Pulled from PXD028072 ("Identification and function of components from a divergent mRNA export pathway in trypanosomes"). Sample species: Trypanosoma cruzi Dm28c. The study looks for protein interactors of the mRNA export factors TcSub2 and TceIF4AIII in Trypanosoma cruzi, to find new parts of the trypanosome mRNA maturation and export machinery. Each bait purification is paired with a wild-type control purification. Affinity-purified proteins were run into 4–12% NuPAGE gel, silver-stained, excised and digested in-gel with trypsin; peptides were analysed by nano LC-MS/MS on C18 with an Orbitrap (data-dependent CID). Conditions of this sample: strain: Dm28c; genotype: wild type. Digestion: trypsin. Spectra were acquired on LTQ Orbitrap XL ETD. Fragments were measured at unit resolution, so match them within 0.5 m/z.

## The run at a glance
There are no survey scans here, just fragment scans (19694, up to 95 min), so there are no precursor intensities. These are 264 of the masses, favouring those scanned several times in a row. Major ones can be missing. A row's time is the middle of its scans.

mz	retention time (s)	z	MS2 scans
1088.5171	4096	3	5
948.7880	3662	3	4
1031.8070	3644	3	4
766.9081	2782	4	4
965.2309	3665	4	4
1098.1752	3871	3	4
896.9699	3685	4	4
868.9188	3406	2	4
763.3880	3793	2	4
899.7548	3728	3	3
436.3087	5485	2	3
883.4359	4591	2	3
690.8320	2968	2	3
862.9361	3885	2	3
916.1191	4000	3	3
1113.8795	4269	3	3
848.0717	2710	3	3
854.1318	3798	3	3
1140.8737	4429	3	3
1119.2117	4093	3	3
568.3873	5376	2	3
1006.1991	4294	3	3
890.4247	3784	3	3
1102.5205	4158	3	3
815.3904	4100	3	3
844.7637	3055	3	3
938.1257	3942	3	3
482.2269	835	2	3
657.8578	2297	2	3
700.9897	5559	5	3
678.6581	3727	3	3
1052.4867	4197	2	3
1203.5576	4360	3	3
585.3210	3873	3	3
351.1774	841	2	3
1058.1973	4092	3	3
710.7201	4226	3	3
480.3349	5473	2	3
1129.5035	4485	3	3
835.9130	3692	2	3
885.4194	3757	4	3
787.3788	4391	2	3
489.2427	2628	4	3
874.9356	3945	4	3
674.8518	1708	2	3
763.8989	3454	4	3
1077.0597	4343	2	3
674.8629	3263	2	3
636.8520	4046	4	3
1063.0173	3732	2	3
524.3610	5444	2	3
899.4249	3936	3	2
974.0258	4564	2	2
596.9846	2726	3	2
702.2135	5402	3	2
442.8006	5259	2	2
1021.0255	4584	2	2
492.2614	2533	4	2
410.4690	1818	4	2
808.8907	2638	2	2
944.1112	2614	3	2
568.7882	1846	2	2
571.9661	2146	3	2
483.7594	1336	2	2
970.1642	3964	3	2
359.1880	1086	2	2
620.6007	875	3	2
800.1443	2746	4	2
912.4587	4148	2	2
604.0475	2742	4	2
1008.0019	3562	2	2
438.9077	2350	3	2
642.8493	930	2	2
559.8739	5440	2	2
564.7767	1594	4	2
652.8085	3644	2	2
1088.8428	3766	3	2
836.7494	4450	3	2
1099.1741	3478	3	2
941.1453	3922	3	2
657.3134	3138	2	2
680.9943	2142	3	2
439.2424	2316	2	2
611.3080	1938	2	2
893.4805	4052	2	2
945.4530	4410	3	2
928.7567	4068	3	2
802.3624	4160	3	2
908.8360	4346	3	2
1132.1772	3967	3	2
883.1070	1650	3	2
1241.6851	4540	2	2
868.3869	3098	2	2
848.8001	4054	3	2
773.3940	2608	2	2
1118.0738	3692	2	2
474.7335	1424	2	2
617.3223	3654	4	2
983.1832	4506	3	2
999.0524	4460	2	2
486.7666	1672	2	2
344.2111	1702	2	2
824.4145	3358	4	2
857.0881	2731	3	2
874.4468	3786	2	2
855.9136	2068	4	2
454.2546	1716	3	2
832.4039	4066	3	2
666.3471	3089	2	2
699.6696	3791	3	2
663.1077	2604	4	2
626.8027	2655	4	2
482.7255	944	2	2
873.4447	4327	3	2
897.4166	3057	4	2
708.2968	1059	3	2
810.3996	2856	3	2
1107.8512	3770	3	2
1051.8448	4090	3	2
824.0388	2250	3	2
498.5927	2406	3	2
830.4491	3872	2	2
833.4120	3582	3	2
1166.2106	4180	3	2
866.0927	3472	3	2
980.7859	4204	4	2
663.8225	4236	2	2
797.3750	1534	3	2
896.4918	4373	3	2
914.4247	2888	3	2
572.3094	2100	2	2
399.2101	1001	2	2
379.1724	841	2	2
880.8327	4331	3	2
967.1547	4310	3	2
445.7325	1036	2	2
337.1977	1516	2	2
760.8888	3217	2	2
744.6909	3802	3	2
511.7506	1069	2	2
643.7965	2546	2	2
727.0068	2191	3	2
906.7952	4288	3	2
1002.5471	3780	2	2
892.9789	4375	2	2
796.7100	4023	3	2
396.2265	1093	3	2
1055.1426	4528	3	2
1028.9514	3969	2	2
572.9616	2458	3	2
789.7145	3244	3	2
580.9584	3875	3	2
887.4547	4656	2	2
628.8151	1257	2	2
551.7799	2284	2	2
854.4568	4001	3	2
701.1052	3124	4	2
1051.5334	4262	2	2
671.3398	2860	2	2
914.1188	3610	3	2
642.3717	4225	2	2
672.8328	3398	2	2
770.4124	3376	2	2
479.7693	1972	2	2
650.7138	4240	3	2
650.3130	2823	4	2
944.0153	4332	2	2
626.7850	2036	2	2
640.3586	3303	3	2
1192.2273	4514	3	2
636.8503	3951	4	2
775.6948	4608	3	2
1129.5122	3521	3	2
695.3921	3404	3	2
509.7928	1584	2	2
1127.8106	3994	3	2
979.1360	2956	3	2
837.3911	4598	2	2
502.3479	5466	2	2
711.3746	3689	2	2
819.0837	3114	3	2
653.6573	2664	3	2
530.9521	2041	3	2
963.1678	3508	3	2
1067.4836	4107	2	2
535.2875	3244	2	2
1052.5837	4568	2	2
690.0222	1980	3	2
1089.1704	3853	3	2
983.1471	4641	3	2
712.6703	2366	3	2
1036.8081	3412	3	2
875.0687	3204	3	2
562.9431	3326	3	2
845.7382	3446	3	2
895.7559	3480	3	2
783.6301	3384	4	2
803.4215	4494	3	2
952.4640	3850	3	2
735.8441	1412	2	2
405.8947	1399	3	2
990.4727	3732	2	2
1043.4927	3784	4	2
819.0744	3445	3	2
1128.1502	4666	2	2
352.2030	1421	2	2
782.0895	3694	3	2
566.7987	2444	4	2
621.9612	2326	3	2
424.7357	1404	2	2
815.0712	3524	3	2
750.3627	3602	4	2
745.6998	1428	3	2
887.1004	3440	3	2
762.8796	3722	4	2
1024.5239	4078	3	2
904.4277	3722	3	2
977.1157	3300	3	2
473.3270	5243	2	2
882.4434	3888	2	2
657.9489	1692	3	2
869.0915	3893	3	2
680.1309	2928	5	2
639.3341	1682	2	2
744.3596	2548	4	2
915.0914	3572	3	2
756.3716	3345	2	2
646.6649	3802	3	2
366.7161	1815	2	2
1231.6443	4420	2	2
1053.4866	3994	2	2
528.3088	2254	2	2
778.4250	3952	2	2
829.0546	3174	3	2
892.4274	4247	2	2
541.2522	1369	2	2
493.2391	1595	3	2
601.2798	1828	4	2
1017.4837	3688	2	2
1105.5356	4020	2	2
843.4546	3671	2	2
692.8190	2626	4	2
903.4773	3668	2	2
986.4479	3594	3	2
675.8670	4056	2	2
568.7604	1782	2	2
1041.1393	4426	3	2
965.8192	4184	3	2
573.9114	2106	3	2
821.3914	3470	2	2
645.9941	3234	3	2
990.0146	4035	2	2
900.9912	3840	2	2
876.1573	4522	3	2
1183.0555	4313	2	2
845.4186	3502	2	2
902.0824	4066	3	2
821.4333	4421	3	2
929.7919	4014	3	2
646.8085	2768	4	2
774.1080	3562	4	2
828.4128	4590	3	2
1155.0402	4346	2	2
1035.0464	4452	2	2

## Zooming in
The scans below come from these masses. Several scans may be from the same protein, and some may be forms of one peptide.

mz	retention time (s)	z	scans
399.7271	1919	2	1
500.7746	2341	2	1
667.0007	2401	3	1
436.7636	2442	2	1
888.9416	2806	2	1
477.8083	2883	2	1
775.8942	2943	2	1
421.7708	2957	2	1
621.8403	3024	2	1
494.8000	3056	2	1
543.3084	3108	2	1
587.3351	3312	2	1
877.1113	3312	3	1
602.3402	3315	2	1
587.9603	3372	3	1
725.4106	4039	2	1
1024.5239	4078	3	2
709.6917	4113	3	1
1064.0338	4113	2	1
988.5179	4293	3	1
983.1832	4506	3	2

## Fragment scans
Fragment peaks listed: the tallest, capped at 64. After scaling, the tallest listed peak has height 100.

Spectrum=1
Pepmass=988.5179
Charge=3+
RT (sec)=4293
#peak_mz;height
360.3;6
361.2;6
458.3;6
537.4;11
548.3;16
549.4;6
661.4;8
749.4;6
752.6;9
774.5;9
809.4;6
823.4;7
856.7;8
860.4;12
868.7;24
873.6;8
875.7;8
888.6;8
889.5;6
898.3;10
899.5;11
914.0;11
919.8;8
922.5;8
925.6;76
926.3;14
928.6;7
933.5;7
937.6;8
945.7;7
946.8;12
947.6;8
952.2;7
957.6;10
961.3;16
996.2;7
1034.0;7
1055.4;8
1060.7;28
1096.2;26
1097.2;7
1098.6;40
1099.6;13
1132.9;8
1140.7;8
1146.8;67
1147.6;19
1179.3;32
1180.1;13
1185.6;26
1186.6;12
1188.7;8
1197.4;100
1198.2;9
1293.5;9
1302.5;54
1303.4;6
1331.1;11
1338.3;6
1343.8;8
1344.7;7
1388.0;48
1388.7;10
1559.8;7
Fragment ions: y7 (749.4), y15²⁺ (752.6), y16²⁺ +L (809.4), y18²⁺ +FQ (946.8), y19²⁺ +V (996.2), y20²⁺ +E (1060.7), y21²⁺ +A (1096.2), y22²⁺ +T (1146.8), y23²⁺ +T (1197.4), y25²⁺ +PL (1302.5), y25³⁺ (868.7), y26²⁺ +G (1331.1), y27²⁺ +N (1388.0), y27³⁺ (925.6), b4 (458.3), y8-NH3 (888.6), y18-H2O²⁺ (937.6), b10-NH3 (1055.4), b23²⁺ or y12-H2O (1185.6)
Peptide matches: {"[Acetyl]-M[Oxidation]NGPLTTAEVFQLNSVAGGLRPGTISFK": 0.99}
From: Clathrin heavy chain (TCDM_03193, V5BJW2)

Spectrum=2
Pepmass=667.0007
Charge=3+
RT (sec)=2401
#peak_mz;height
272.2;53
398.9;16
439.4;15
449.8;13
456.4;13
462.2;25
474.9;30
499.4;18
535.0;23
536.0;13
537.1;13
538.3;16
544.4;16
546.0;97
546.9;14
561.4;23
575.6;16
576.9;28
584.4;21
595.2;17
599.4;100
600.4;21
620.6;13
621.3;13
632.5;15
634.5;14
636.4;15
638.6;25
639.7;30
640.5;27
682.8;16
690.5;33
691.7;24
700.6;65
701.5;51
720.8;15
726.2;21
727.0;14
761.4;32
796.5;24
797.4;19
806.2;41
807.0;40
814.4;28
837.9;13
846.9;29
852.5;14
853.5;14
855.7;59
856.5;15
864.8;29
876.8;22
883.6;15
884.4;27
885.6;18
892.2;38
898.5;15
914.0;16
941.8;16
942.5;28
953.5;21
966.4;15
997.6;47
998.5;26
Fragment ions: y2 +PR (272.2), y5 +PTE (599.4), y7 +NT (814.4), b7 (636.4), b9 +TF (884.4), b10 +I (997.6), b10²⁺ (499.4), b17²⁺ (864.8), y8-NH3 (898.5), b6-H2O (561.4), b12-H2O²⁺ (584.4), b17-H2O²⁺ (855.7), y6 or b14²⁺ (700.6), y5 isotope (600.4), b9 isotope (885.6), b10 isotope (998.5)
Peptide matches: {"VVDGHAGTFISTNTPTEPR": 0.90}
From: Clathrin heavy chain (TCDM_03193, V5BJW2)

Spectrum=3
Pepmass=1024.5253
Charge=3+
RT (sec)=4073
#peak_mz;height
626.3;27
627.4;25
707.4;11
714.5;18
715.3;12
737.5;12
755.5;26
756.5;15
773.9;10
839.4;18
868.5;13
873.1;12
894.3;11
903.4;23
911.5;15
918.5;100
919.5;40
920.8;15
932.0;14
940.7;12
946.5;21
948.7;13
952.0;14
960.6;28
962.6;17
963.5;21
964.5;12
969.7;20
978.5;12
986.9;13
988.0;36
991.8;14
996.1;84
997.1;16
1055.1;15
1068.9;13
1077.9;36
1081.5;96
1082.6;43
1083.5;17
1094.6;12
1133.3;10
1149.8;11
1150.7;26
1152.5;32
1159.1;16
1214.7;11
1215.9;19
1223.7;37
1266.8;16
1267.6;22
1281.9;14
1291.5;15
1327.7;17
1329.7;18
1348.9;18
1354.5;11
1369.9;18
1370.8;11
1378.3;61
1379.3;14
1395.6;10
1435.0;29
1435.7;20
Fragment ions: y6 (626.3), y7 +E (755.5), y8 +Y (918.5), y9 +Y (1081.5), y10 +A (1152.5), y12 +EN (1395.6), y18²⁺ (1055.1), y23²⁺ (1348.9), b6 (707.4), b8 +QQ (963.5), b15²⁺ (903.4), b16²⁺ +N (960.6), b17²⁺ +A (996.1), b18²⁺ +Y (1077.9), b19²⁺ +Y (1159.1), b20²⁺ +E (1223.7), b23²⁺ +PLV (1378.3), b24²⁺ +L (1435.0), b20-H2O²⁺ (1214.7), y7 isotope (756.5), y8 isotope (919.5), b8 isotope (964.5), y9 isotope (1082.6)
Peptide matches: {"LYVDTDQQPDKFLLENAYYEPLVLGK": 0.99}
From: Clathrin heavy chain (TCDM_03193, V5BJW2)

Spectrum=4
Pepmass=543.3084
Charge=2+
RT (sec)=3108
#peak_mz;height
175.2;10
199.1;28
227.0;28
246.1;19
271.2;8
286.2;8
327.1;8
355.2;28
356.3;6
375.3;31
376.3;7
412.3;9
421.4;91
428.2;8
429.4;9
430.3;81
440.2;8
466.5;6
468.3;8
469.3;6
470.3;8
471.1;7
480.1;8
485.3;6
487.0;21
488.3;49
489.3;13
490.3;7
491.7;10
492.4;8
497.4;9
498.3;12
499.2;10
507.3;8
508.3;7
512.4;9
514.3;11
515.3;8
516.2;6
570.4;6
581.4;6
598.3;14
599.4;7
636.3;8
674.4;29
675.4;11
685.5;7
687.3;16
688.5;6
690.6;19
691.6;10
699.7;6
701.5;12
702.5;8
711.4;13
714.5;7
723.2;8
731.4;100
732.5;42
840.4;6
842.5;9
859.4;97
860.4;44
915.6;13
Fragment ions: y1 +R (175.2), y2 +A (246.1), y3 +E (375.3), y4 +L (488.3), y5 +W (674.4), y6 +G (731.4), y7 +Q (859.4), y7²⁺ (430.3), y8²⁺ +I (487.0), b2 +LI (227.0), b3 +Q (355.2), b4 +G (412.3), b5 +W (598.3), b6 +L (711.4), b7 +E (840.4), y4-H2O (470.3), y7-H2O²⁺ (421.4), b5-NH3 (581.4), a2 (199.1), b3 isotope (356.3), y3 isotope (376.3), y4 isotope (489.3), b5 isotope (599.4), y5 isotope (675.4), y6 isotope (732.5), y7 isotope (860.4)
Peptide matches: {"LIQGWLEAR": 0.99}
From: Clathrin heavy chain (TCDM_03193, V5BJW2)

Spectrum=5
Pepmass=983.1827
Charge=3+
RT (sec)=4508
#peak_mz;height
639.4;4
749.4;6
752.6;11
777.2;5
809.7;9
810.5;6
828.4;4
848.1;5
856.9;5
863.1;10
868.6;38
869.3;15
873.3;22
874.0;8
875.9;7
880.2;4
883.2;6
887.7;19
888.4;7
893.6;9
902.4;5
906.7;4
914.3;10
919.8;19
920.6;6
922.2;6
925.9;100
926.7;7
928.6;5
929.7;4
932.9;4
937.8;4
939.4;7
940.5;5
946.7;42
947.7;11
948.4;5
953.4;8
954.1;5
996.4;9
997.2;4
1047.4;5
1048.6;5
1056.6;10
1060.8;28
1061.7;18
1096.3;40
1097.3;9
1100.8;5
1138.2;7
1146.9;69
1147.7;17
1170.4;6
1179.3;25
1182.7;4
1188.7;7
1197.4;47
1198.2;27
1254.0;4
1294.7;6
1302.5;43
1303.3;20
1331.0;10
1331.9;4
Compared with scan 1, the neutral mass is about 16.01 Da lighter. Shared peaks include that scan's y20²⁺, y21²⁺, y22²⁺, y23²⁺, y25²⁺, y25³⁺, y26²⁺ and y27³⁺.
Fragment ions: y7 (749.4), y15²⁺ (752.6), y18²⁺ +FQL (946.7), y19²⁺ +V (996.4), y20²⁺ +E (1060.8), y21²⁺ +A (1096.3), y22²⁺ +T (1146.9), y23²⁺ +T (1197.4), y25²⁺ +PL (1302.5), y25³⁺ (868.6), y26²⁺ +G (1331.0), y27³⁺ +N (925.9), b8 (828.4), b10 +EV (1056.6), y17²⁺ or b16²⁺ (873.3), y26³⁺ or y8-H2O (887.7)
Peptide matches: {"[Acetyl]-MNGPLTTAEVFQLNSVAGGLRPGTISFK": 0.90}
From: Clathrin heavy chain (TCDM_03193, V5BJW2)

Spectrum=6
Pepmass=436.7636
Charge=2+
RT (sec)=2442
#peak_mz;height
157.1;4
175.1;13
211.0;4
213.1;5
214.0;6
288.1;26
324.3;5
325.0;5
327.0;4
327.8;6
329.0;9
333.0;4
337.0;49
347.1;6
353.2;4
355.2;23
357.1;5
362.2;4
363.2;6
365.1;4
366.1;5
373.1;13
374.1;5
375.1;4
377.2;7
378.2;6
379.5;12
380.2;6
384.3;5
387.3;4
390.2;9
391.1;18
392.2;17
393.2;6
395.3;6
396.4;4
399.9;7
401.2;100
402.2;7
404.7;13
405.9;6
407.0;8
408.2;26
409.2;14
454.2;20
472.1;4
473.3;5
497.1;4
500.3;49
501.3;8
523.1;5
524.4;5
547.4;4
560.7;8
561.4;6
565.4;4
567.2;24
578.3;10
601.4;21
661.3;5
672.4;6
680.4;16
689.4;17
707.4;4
Fragment ions: y1 +R (175.1), y2 +L (288.1), y3 +L (401.2), y4 +V (500.3), y5 +T (601.4), y6 +A (672.4), y6²⁺ (337.0), b4 (373.1), b5 +V (472.1), y1-H2O (157.1), b4-H2O (355.2), b5-H2O (454.2), b6-H2O (567.2), b7-H2O (680.4), y3 isotope (402.2), y4 isotope (501.3)
Peptide matches: {"EAATVLLR": 0.95}
From: Clathrin heavy chain (TCDM_03193, V5BJW2)

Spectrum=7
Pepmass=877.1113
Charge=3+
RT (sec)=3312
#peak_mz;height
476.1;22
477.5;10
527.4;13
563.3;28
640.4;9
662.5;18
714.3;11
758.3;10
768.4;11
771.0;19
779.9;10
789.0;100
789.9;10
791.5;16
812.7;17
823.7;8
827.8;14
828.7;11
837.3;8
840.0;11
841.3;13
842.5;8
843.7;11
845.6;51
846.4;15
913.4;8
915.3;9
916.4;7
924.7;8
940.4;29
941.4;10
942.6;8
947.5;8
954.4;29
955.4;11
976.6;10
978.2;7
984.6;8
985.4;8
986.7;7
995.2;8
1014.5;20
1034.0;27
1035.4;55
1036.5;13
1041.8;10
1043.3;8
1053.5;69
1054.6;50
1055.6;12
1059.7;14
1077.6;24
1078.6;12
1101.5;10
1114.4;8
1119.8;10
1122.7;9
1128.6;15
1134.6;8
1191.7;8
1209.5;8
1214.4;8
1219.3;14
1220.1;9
Fragment ions: y4 (476.1), y5 +S (563.3), y6 +V (662.5), y7 +E (791.5), y9 +DE (1035.4), y10 +V (1134.6), y14²⁺ (789.0), y15²⁺ +L (845.6), y19²⁺ (1059.7), b7 (768.4), b9 +TA (940.4), b10 +L (1053.5), b18²⁺ (984.6), b19²⁺ +V (1034.0), b20²⁺ +S (1077.6), b6 or b12²⁺ (640.4), b9 isotope (941.4), y9 isotope (1036.5), b10 isotope (1054.6)
Peptide matches: {"LVEAVQQTALPESEVDEEVSTTVR": 0.99}
From: Clathrin heavy chain (TCDM_03193, V5BJW2)

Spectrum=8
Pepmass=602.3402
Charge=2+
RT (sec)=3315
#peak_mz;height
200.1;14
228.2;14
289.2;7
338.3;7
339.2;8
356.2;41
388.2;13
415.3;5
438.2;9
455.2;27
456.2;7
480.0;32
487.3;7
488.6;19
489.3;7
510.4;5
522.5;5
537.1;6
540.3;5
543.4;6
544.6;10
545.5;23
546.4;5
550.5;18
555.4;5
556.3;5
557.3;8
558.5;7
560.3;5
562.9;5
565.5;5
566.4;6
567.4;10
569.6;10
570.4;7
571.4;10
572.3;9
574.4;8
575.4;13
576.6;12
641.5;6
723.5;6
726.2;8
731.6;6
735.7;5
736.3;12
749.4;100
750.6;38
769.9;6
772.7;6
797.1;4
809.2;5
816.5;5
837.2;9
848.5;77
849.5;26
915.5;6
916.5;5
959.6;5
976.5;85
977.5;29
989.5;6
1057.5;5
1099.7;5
Fragment ions: y3 +AAK (289.2), y4 +V (388.2), y5 +V (487.3), y7 +FD (749.4), y8 +V (848.5), y9 +Q (976.5), y10²⁺ +L (545.5), b2 +NL (228.2), b3 +Q (356.2), b4 +V (455.2), b7 +FDV (816.5), b8 +V (915.5), b10 +AA (1057.5), y9-NH3 (959.6), y9-H2O²⁺ (480.0), b3-H2O (338.3), b3-NH3 (339.2), b4-NH3 (438.2), a2 or y2-H2O (200.1), b4 isotope (456.2), y7 isotope (750.6), y8 isotope (849.5), y9 isotope (977.5)
Peptide matches: {"NLQVFDVVAAK": 0.99}
From: Clathrin heavy chain (TCDM_03193, V5BJW2)

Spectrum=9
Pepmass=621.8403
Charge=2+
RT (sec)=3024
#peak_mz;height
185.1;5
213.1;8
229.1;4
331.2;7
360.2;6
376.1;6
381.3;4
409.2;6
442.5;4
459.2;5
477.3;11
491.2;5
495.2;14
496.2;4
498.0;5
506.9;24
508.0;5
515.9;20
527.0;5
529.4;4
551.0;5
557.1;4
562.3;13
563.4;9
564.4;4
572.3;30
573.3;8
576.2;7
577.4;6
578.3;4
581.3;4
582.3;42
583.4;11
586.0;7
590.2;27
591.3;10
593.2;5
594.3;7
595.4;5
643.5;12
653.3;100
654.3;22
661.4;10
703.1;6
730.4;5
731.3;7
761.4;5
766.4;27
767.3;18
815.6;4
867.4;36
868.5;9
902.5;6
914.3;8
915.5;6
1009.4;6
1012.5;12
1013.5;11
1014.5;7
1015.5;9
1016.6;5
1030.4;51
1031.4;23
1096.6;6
Fragment ions: y3 +FSK (381.3), y4 +N (495.2), y5 +S (582.3), y6 +A (653.3), y7 +L (766.4), y8 +T (867.4), y9 +Y (1030.4), y9²⁺ (515.9), b2 +VL (213.1), b3 +Y (376.1), b4 +T (477.3), b5 +L (590.2), b6 +A (661.4), b9 +SNF (1009.4), b10 +S (1096.6), y9-H2O (1012.5), y9-H2O²⁺ (506.9), b4-H2O (459.2), b7-H2O (730.4), a2 (185.1), a5 (562.3), y10²⁺ or b5-H2O (572.3), y4 isotope (496.2), y5 isotope (583.4), b5 isotope (591.3), y6 isotope (654.3), y8 isotope (868.5), y9 isotope (1031.4)
Peptide matches: {"VLYTLASNFSK": 0.99}
From: Clathrin heavy chain (TCDM_03193, V5BJW2)

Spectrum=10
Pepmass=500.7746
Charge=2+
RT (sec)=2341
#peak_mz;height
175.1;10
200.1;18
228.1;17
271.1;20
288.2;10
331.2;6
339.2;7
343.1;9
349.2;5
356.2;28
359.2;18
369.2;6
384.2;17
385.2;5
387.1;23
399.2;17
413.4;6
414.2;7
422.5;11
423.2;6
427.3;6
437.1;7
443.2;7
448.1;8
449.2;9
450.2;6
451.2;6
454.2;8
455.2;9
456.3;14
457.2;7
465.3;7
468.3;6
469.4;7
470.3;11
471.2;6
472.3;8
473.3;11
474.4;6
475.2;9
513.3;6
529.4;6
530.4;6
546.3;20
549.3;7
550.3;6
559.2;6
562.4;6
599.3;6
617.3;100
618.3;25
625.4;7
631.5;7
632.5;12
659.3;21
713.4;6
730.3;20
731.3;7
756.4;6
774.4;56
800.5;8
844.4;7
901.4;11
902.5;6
Fragment ions: y1 +R (175.1), y2 +I (288.2), y3 +A (359.2), y5 +EE (617.3), y6 +I (730.3), y7 +N (844.4), y8 +G (901.4), y8²⁺ (451.2), b3 +VGN (271.1), b4 +I (384.2), b5 +E (513.3), y4-H2O (470.3), y5-H2O (599.3), a4 (356.2), b4 isotope (385.2), y5 isotope (618.3), y6 isotope (731.3), y8 isotope (902.5)
Peptide matches: {"VGNIEEAIR": 0.99}
From: Clathrin heavy chain (TCDM_03193, V5BJW2)

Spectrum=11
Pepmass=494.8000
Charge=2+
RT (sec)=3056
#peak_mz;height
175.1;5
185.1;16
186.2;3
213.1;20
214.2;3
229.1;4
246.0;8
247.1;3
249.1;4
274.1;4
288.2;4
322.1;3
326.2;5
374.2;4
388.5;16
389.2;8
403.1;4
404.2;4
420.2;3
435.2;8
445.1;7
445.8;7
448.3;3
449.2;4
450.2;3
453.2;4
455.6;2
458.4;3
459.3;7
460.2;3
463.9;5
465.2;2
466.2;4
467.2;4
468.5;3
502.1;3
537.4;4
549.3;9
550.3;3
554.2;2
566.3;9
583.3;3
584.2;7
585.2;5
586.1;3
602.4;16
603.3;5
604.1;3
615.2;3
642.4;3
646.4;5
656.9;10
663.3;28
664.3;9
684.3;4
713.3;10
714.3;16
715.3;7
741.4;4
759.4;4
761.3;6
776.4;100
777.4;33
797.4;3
Fragment ions: y1 +R (175.1), y2 +I (288.2), y3 +F (435.2), y4 +N (549.3), y5 +N (663.3), y6 +L (776.4), y6²⁺ (388.5), b2 +VI (213.1), b3 +L (326.2), b5 +NN (554.2), y6-NH3 (759.4), b5-NH3 (537.4), b6-NH3 (684.3), b7-NH3 (797.4), a2 (185.1), y4 isotope (550.3), y5 isotope (664.3), y6 isotope (777.4)
Peptide matches: {"VILNNFIR": 0.99}
From: Clathrin heavy chain (TCDM_03193, V5BJW2)

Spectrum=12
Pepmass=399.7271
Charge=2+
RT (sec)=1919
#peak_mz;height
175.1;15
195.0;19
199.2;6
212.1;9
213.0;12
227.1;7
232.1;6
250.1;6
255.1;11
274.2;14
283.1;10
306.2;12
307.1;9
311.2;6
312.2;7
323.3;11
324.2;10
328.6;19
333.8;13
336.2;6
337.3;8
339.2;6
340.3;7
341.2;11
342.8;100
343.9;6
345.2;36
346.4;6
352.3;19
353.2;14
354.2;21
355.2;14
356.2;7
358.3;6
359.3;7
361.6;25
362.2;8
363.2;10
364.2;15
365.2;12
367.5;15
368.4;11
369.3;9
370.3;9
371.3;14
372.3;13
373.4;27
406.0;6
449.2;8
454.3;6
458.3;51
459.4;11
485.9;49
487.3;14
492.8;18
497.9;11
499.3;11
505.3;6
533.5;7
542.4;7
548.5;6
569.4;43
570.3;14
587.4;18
Fragment ions: y1 +R (175.1), y2 +V (274.2), y3 +A (345.2), y4 +L (458.3), y5 +E (587.4), y6²⁺ +P (342.8), b2 +NP (212.1), b3 +E (341.2), b4 +L (454.3), b2-NH3 (195.0), y4 isotope (459.4)
Peptide matches: {"NPELAVR": 0.99}
From: Clathrin heavy chain (TCDM_03193, V5BJW2)

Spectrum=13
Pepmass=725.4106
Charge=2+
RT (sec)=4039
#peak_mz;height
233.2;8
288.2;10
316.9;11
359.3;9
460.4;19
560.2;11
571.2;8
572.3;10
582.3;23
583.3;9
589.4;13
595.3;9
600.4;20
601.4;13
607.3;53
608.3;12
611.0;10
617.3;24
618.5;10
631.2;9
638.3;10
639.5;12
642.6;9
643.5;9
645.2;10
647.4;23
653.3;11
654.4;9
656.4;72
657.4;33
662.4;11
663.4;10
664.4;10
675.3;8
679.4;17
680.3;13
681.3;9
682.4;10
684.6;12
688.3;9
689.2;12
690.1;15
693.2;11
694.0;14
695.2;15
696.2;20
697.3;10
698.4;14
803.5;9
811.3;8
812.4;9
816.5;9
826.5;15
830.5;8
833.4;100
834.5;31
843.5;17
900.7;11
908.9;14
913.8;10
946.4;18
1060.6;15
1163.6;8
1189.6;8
Fragment ions: y2 +IR (288.2), y3 +A (359.3), y4 +T (460.4), y5 +M[Oxidation] (607.3), y7 +LI (833.4), y9 +NL (1060.6), y10 +E (1189.6), y10²⁺ (595.3), b5 (617.3), b7 +LI (843.5), b5-NH3 (600.4), b7-NH3 (826.5), a2 (233.2), a5 (589.4), y5 isotope (608.3), b5 isotope (618.5), y7 isotope (834.5)
Peptide matches: {"FLENLLIM[Oxidation]TAIR": 0.99}
From: Clathrin heavy chain (TCDM_03193, V5BJW2)

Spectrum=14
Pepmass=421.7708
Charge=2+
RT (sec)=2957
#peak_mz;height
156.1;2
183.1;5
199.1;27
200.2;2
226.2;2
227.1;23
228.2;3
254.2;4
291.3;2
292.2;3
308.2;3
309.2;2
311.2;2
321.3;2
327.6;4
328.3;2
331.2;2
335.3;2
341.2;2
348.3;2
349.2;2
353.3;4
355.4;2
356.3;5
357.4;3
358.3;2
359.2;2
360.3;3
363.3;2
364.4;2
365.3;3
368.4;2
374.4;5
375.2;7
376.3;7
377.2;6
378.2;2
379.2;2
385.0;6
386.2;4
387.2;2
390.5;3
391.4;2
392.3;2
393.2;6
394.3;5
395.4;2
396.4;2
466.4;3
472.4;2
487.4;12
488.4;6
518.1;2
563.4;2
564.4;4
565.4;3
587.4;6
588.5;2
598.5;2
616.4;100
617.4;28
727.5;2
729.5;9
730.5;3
Fragment ions: y3 +NLK (374.4), y4 +I (487.4), y5 +E (616.4), y6 +L (729.5), y6²⁺ (365.3), b2 +LL (227.1), a2 (199.1), y5 isotope (617.4), y6 isotope (730.5)
Peptide matches: {"LLEINLK": 0.85}
From: Clathrin heavy chain (TCDM_03193, V5BJW2)

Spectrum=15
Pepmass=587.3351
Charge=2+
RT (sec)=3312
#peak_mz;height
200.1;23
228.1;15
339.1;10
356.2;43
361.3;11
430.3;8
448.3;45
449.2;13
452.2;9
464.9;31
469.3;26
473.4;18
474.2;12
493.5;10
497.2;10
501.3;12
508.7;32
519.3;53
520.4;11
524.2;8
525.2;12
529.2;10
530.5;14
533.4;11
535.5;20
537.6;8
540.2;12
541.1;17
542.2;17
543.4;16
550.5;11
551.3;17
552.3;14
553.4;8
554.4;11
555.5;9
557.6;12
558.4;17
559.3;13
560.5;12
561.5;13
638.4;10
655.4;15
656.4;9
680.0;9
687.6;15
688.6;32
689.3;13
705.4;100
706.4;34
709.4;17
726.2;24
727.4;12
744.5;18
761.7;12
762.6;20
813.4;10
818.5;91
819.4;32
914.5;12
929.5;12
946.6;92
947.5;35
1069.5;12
Fragment ions: y3 +TLK (361.3), y4 +S (448.3), y5 +A (519.3), y6 +W (705.4), y7 +L (818.5), y8 +Q (946.6), y9²⁺ +L (530.5), b2 +NL (228.1), b3 +Q (356.2), b4 +L (469.3), b5 +W (655.4), b7 +AS (813.4), b8 +T (914.5), y5-H2O (501.3), y8-NH3 (929.5), b3-NH3 (339.1), b4-NH3 (452.2), b6-NH3 (709.4), a2 (200.1), y4 isotope (449.2), y5 isotope (520.4), y6 isotope (706.4), y7 isotope (819.4), y8 isotope (947.5)
Peptide matches: {"NLQLWASTLK": 0.99}
From: Clathrin heavy chain (TCDM_03193, V5BJW2)

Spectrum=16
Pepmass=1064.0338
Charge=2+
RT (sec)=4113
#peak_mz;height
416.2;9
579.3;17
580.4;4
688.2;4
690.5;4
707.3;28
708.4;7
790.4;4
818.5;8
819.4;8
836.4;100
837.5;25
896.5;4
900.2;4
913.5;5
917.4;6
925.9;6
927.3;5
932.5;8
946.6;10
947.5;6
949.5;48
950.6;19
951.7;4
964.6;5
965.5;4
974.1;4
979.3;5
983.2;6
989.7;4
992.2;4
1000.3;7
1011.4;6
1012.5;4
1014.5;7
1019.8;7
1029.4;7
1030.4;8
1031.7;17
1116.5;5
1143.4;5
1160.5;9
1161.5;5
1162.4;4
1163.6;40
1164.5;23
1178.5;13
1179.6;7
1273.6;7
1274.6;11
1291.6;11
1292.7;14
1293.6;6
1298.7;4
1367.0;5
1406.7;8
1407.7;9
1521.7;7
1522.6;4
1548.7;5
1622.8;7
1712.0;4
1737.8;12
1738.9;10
Fragment ions: y3 +LQR (416.2), y4 +Y (579.3), y5 +Q (707.3), y6 +E (836.4), y7 +I (949.5), y9 +TL (1163.6), y10 +E (1292.7), y11 +N (1406.7), y12 +D (1521.7), y13 +T (1622.8), y14 +D (1737.8), y15²⁺ +I (925.9), b10 (1178.5), b11 +I (1291.6), b13 +EQ (1548.7), y7-NH3 (932.5), b10-H2O (1160.5), b11-H2O (1273.6), b11-NH3 (1274.6), y6-H2O or b7-NH3 (818.5), y4 isotope (580.4), y5 isotope (708.4), y6 isotope (837.5), y7 isotope (950.6), y9 isotope (1164.5), b10 isotope (1179.6), y10 isotope (1293.6), y11 isotope (1407.7), y12 isotope (1522.6), y14 isotope (1738.9)
Peptide matches: {"YLIDTDNETLIEQYLQR": 0.99}
From: Clathrin heavy chain (TCDM_03193, V5BJW2)

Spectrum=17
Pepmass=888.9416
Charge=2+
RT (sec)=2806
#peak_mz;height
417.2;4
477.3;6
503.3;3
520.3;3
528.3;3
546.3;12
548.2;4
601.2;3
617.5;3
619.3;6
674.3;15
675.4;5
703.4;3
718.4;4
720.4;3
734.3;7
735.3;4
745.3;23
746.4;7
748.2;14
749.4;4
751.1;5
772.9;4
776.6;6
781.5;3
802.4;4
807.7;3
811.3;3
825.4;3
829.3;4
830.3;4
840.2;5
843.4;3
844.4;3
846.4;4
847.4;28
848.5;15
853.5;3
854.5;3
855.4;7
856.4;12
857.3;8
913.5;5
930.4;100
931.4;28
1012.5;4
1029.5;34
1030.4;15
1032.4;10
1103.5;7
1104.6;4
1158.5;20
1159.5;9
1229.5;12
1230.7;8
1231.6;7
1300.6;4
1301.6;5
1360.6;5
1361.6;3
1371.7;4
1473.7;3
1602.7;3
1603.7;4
Fragment ions: y3 +LER (417.2), y4 +E (546.3), y5 +Q (674.3), y6 +A (745.3), y8 +GQ (930.4), y9 +V (1029.5), y10 +E (1158.5), y11 +A (1229.5), y12 +A (1300.6), y13 +A (1371.7), b4 (477.3), b5 +A (548.2), b6 +A (619.3), b7 +E (748.2), b8 +V (847.4), b10 +GQ (1032.4), b11 +A (1103.5), b12 +Q (1231.6), b13 +E (1360.6), b14 +L (1473.7), b15 +E (1602.7), y4-H2O (528.3), y7-H2O (855.4), y7-NH3 (856.4), y8-NH3 (913.5), y9-NH3 (1012.5), b6-H2O (601.2), b8-H2O (829.3), a5 (520.3), a7 (720.4), y5 isotope (675.4), y6 isotope (746.4), b7 isotope (749.4), b8 isotope (848.5), y7-NH3 isotope (857.3), y8 isotope (931.4), y9 isotope (1030.4), b11 isotope (1104.6), y10 isotope (1159.5), y11 isotope (1230.7), b13 isotope (1361.6)
Peptide matches: {"YIEAAAEVGQAQELER": 0.99}
From: Clathrin heavy chain (TCDM_03193, V5BJW2)

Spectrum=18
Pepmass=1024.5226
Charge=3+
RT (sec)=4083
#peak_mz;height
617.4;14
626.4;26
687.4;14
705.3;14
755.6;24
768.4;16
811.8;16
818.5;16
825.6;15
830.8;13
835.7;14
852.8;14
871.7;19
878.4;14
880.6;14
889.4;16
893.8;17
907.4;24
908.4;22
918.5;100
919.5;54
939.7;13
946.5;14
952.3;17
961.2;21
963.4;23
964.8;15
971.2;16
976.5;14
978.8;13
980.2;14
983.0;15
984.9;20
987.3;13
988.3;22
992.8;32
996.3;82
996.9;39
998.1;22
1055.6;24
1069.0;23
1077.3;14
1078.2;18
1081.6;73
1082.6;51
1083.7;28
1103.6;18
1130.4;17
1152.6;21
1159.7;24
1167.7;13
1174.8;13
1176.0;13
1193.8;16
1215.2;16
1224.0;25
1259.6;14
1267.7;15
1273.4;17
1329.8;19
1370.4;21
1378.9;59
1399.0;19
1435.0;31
The same precursor as scan 3 and at about the same time. Recurring here: that scan's b8, b17²⁺, b24²⁺, y6, y8, y9 and y10.
Fragment ions: y6 (626.4), y8 +YE (918.5), y9 +Y (1081.6), y10 +A (1152.6), b8 (963.4), b17²⁺ (996.3), b24²⁺ (1435.0), y8 isotope (919.5), y9 isotope (1082.6)
Peptide matches: {"LYVDTDQQPDKFLLENAYYEPLVLGK": 0.90}
From: Clathrin heavy chain (TCDM_03193, V5BJW2)

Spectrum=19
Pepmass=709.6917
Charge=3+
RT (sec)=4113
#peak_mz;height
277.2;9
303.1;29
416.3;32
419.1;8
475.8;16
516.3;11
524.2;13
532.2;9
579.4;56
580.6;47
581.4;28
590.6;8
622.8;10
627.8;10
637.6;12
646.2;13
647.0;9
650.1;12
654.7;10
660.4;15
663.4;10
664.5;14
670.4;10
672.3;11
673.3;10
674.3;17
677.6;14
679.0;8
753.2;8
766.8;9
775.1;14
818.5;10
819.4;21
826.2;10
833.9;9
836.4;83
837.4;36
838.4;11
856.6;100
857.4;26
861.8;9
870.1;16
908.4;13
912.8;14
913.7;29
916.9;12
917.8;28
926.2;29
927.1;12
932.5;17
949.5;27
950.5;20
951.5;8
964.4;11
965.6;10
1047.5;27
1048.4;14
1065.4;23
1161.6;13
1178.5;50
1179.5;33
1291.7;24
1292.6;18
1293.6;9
Same neutral mass as scan 16, in a different charge state and at about the same time. The peaks in common include that scan's b10, b11, y3, y4, y6, y7 and y15²⁺.
Fragment ions: y2 +QR (303.1), y3 +L (416.3), y4 +Y (579.4), y6 +EQ (836.4), y7 +I (949.5), y8²⁺ +L (532.2), y15²⁺ (926.2), b2 +YL (277.2), b8 (964.4), b9 +T (1065.4), b10 +L (1178.5), b11 +I (1291.7), b11²⁺ (646.2), b13²⁺ +EQ (775.1), b14²⁺ +Y (856.6), b15²⁺ +L (912.8), y6-NH3 (819.4), y7-NH3 (932.5), b9-H2O (1047.5), b9-H2O²⁺ (524.2), y6 isotope (837.4), y7 isotope (950.5), b9-H2O isotope (1048.4), b10 isotope (1179.5)
Peptide matches: {"YLIDTDNETLIEQYLQR": 0.99}
From: Clathrin heavy chain (TCDM_03193, V5BJW2)

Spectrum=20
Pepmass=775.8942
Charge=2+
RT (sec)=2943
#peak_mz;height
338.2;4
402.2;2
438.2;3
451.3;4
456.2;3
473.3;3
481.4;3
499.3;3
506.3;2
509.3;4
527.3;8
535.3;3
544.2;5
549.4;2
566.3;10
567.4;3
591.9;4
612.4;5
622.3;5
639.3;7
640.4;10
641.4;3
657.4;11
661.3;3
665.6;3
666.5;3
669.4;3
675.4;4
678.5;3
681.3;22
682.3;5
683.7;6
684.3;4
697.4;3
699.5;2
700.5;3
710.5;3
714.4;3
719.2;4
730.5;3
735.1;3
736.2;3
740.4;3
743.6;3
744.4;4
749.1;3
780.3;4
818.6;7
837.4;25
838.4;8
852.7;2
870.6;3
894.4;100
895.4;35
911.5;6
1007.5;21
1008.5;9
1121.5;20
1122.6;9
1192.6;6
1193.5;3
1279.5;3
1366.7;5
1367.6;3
Fragment ions: y2 +YR (338.2), y3 +L (451.3), y4 +D (566.3), y5 +D (681.3), y6 +V (780.3), y7 +G (837.4), y8 +G (894.4), y9 +L (1007.5), y10 +N (1121.5), y11 +A (1192.6), y12 +S (1279.5), y13 +S (1366.7), b6 (544.2), b7 +L (657.4), b8 +G (714.4), b6-NH3 (527.3), b7-H2O (639.3), b8-NH3 (697.4), a5 (402.2), b7-NH3 or y12²⁺ (640.4), y4 isotope (567.4), y5 isotope (682.3), y7 isotope (838.4), y8 isotope (895.4), y9 isotope (1008.5), y10 isotope (1122.6), y11 isotope (1193.5), y13 isotope (1367.6)
Peptide matches: {"IASSANLGGVDDLYR": 0.99}
From: Clathrin heavy chain (TCDM_03193, V5BJW2)

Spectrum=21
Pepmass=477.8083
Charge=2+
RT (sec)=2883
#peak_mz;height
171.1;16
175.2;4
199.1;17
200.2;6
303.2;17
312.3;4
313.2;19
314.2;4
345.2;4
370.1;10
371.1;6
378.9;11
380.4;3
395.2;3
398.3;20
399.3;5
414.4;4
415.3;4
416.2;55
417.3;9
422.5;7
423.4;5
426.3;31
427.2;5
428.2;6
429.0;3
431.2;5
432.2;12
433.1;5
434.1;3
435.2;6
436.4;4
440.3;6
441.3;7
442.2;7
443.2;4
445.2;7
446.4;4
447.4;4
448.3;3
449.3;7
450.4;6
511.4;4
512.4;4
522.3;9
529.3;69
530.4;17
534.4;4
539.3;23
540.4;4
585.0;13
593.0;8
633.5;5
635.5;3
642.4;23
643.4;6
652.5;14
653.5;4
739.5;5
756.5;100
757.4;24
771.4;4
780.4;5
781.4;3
Fragment ions: y1 +R (175.2), y2 +Q (303.2), y3 +L (416.2), y4 +L (529.3), y5 +I (642.4), y6 +N (756.5), y6²⁺ (378.9), b2 +VV (199.1), b3 +N (313.2), b4 +I (426.3), b5 +L (539.3), b6 +L (652.5), y6-NH3 (739.5), b5-NH3 (522.3), b6-NH3 (635.5), a2 (171.1), y3-H2O or a4 (398.3), y3 isotope (417.3), b4 isotope (427.2), y4 isotope (530.4), b5 isotope (540.4), y5 isotope (643.4), b6 isotope (653.5), y6 isotope (757.4)
Peptide matches: {"VVNILLQR": 0.99}
From: Clathrin heavy chain (TCDM_03193, V5BJW2)

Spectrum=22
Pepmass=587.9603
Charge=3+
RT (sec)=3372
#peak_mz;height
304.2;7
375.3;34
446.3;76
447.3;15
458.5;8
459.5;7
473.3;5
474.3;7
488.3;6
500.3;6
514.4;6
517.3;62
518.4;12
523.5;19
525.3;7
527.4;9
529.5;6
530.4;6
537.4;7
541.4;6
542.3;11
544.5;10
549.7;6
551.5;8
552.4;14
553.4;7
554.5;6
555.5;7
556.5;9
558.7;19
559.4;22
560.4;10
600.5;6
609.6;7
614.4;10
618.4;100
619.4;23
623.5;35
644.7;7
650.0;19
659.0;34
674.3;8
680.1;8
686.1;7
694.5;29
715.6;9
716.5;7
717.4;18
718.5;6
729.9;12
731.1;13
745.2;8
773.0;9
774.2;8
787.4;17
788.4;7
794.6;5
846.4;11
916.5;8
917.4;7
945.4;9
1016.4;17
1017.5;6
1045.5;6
Fragment ions: y2 +ER (304.2), y3 +A (375.3), y4 +A (446.3), y5 +A (517.3), y6 +T (618.4), y7 +V (717.4), y8 +E (846.4), y9²⁺ +E (488.3), b5 (527.4), b6 +F (674.3), b7 +L (787.4), b8 +E (916.5), b9 +E (1045.5), b9²⁺ (523.5), b11²⁺ +VT (623.5), b12²⁺ +A (659.0), b13²⁺ +A (694.5), b14²⁺ +A (729.9), b15²⁺ +E (794.6), y5-NH3 (500.3), y13-H2O²⁺ (715.6), y14-H2O²⁺ (773.0), b11-H2O²⁺ (614.4), b12-H2O²⁺ (650.0), y4 isotope (447.3), y5 isotope (518.4), y6 isotope (619.4), y7 isotope (718.5), b7 isotope (788.4)
Peptide matches: {"AKDPDFLEEVTAAAER": 0.99}
From: Clathrin heavy chain (TCDM_03193, V5BJW2)

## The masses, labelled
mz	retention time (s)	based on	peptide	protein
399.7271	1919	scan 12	NPELAVR	Clathrin heavy chain (V5BJW2)
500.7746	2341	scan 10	VGNIEEAIR	Clathrin heavy chain (V5BJW2)
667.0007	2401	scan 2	VVDGHAGTFISTNTPTEPR	Clathrin heavy chain (V5BJW2)
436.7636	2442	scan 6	EAATVLLR	Clathrin heavy chain (V5BJW2)
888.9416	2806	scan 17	YIEAAAEVGQAQELER	Clathrin heavy chain (V5BJW2)
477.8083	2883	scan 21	VVNILLQR	Clathrin heavy chain (V5BJW2)
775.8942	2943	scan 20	IASSANLGGVDDLYR	Clathrin heavy chain (V5BJW2)
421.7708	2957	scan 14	LLEINLK	Clathrin heavy chain (V5BJW2)
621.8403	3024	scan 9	VLYTLASNFSK	Clathrin heavy chain (V5BJW2)
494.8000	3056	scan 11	VILNNFIR	Clathrin heavy chain (V5BJW2)
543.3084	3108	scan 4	LIQGWLEAR	Clathrin heavy chain (V5BJW2)
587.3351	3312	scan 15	NLQLWASTLK	Clathrin heavy chain (V5BJW2)
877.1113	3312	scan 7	LVEAVQQTALPESEVDEEVSTTVR	Clathrin heavy chain (V5BJW2)
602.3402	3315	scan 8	NLQVFDVVAAK	Clathrin heavy chain (V5BJW2)
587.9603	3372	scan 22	AKDPDFLEEVTAAAER	Clathrin heavy chain (V5BJW2)
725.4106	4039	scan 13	FLENLLIM[Oxidation]TAIR	Clathrin heavy chain (V5BJW2)
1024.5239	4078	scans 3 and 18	LYVDTDQQPDKFLLENAYYEPLVLGK	Clathrin heavy chain (V5BJW2)
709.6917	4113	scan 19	YLIDTDNETLIEQYLQR	Clathrin heavy chain (V5BJW2)
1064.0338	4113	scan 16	YLIDTDNETLIEQYLQR	Clathrin heavy chain (V5BJW2)
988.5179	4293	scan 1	[Acetyl]-M[Oxidation]NGPLTTAEVFQLNSVAGGLRPGTISFK	Clathrin heavy chain (V5BJW2)
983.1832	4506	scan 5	[Acetyl]-MNGPLTTAEVFQLNSVAGGLRPGTISFK	Clathrin heavy chain (V5BJW2)

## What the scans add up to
- Scans 1, 2, 3, 4, 5, 6, 7, 8, 9, 10, 11, 12, 13, 14, 15, 16, 17, 18, 19, 20, 21 and 22: 19 peptides of Clathrin heavy chain (TCDM_03193, V5BJW2). These scans cover residues 1-28, 88-98, 197-215, 346-367, 376-384, 490-497, 518-525, 589-595, 746-761, 805-821, 872-880, 897-922, 967-976, 985-1008, 1037-1048, 1094-1101, 1145-1160 and 1232-1242 of its 1702 residues.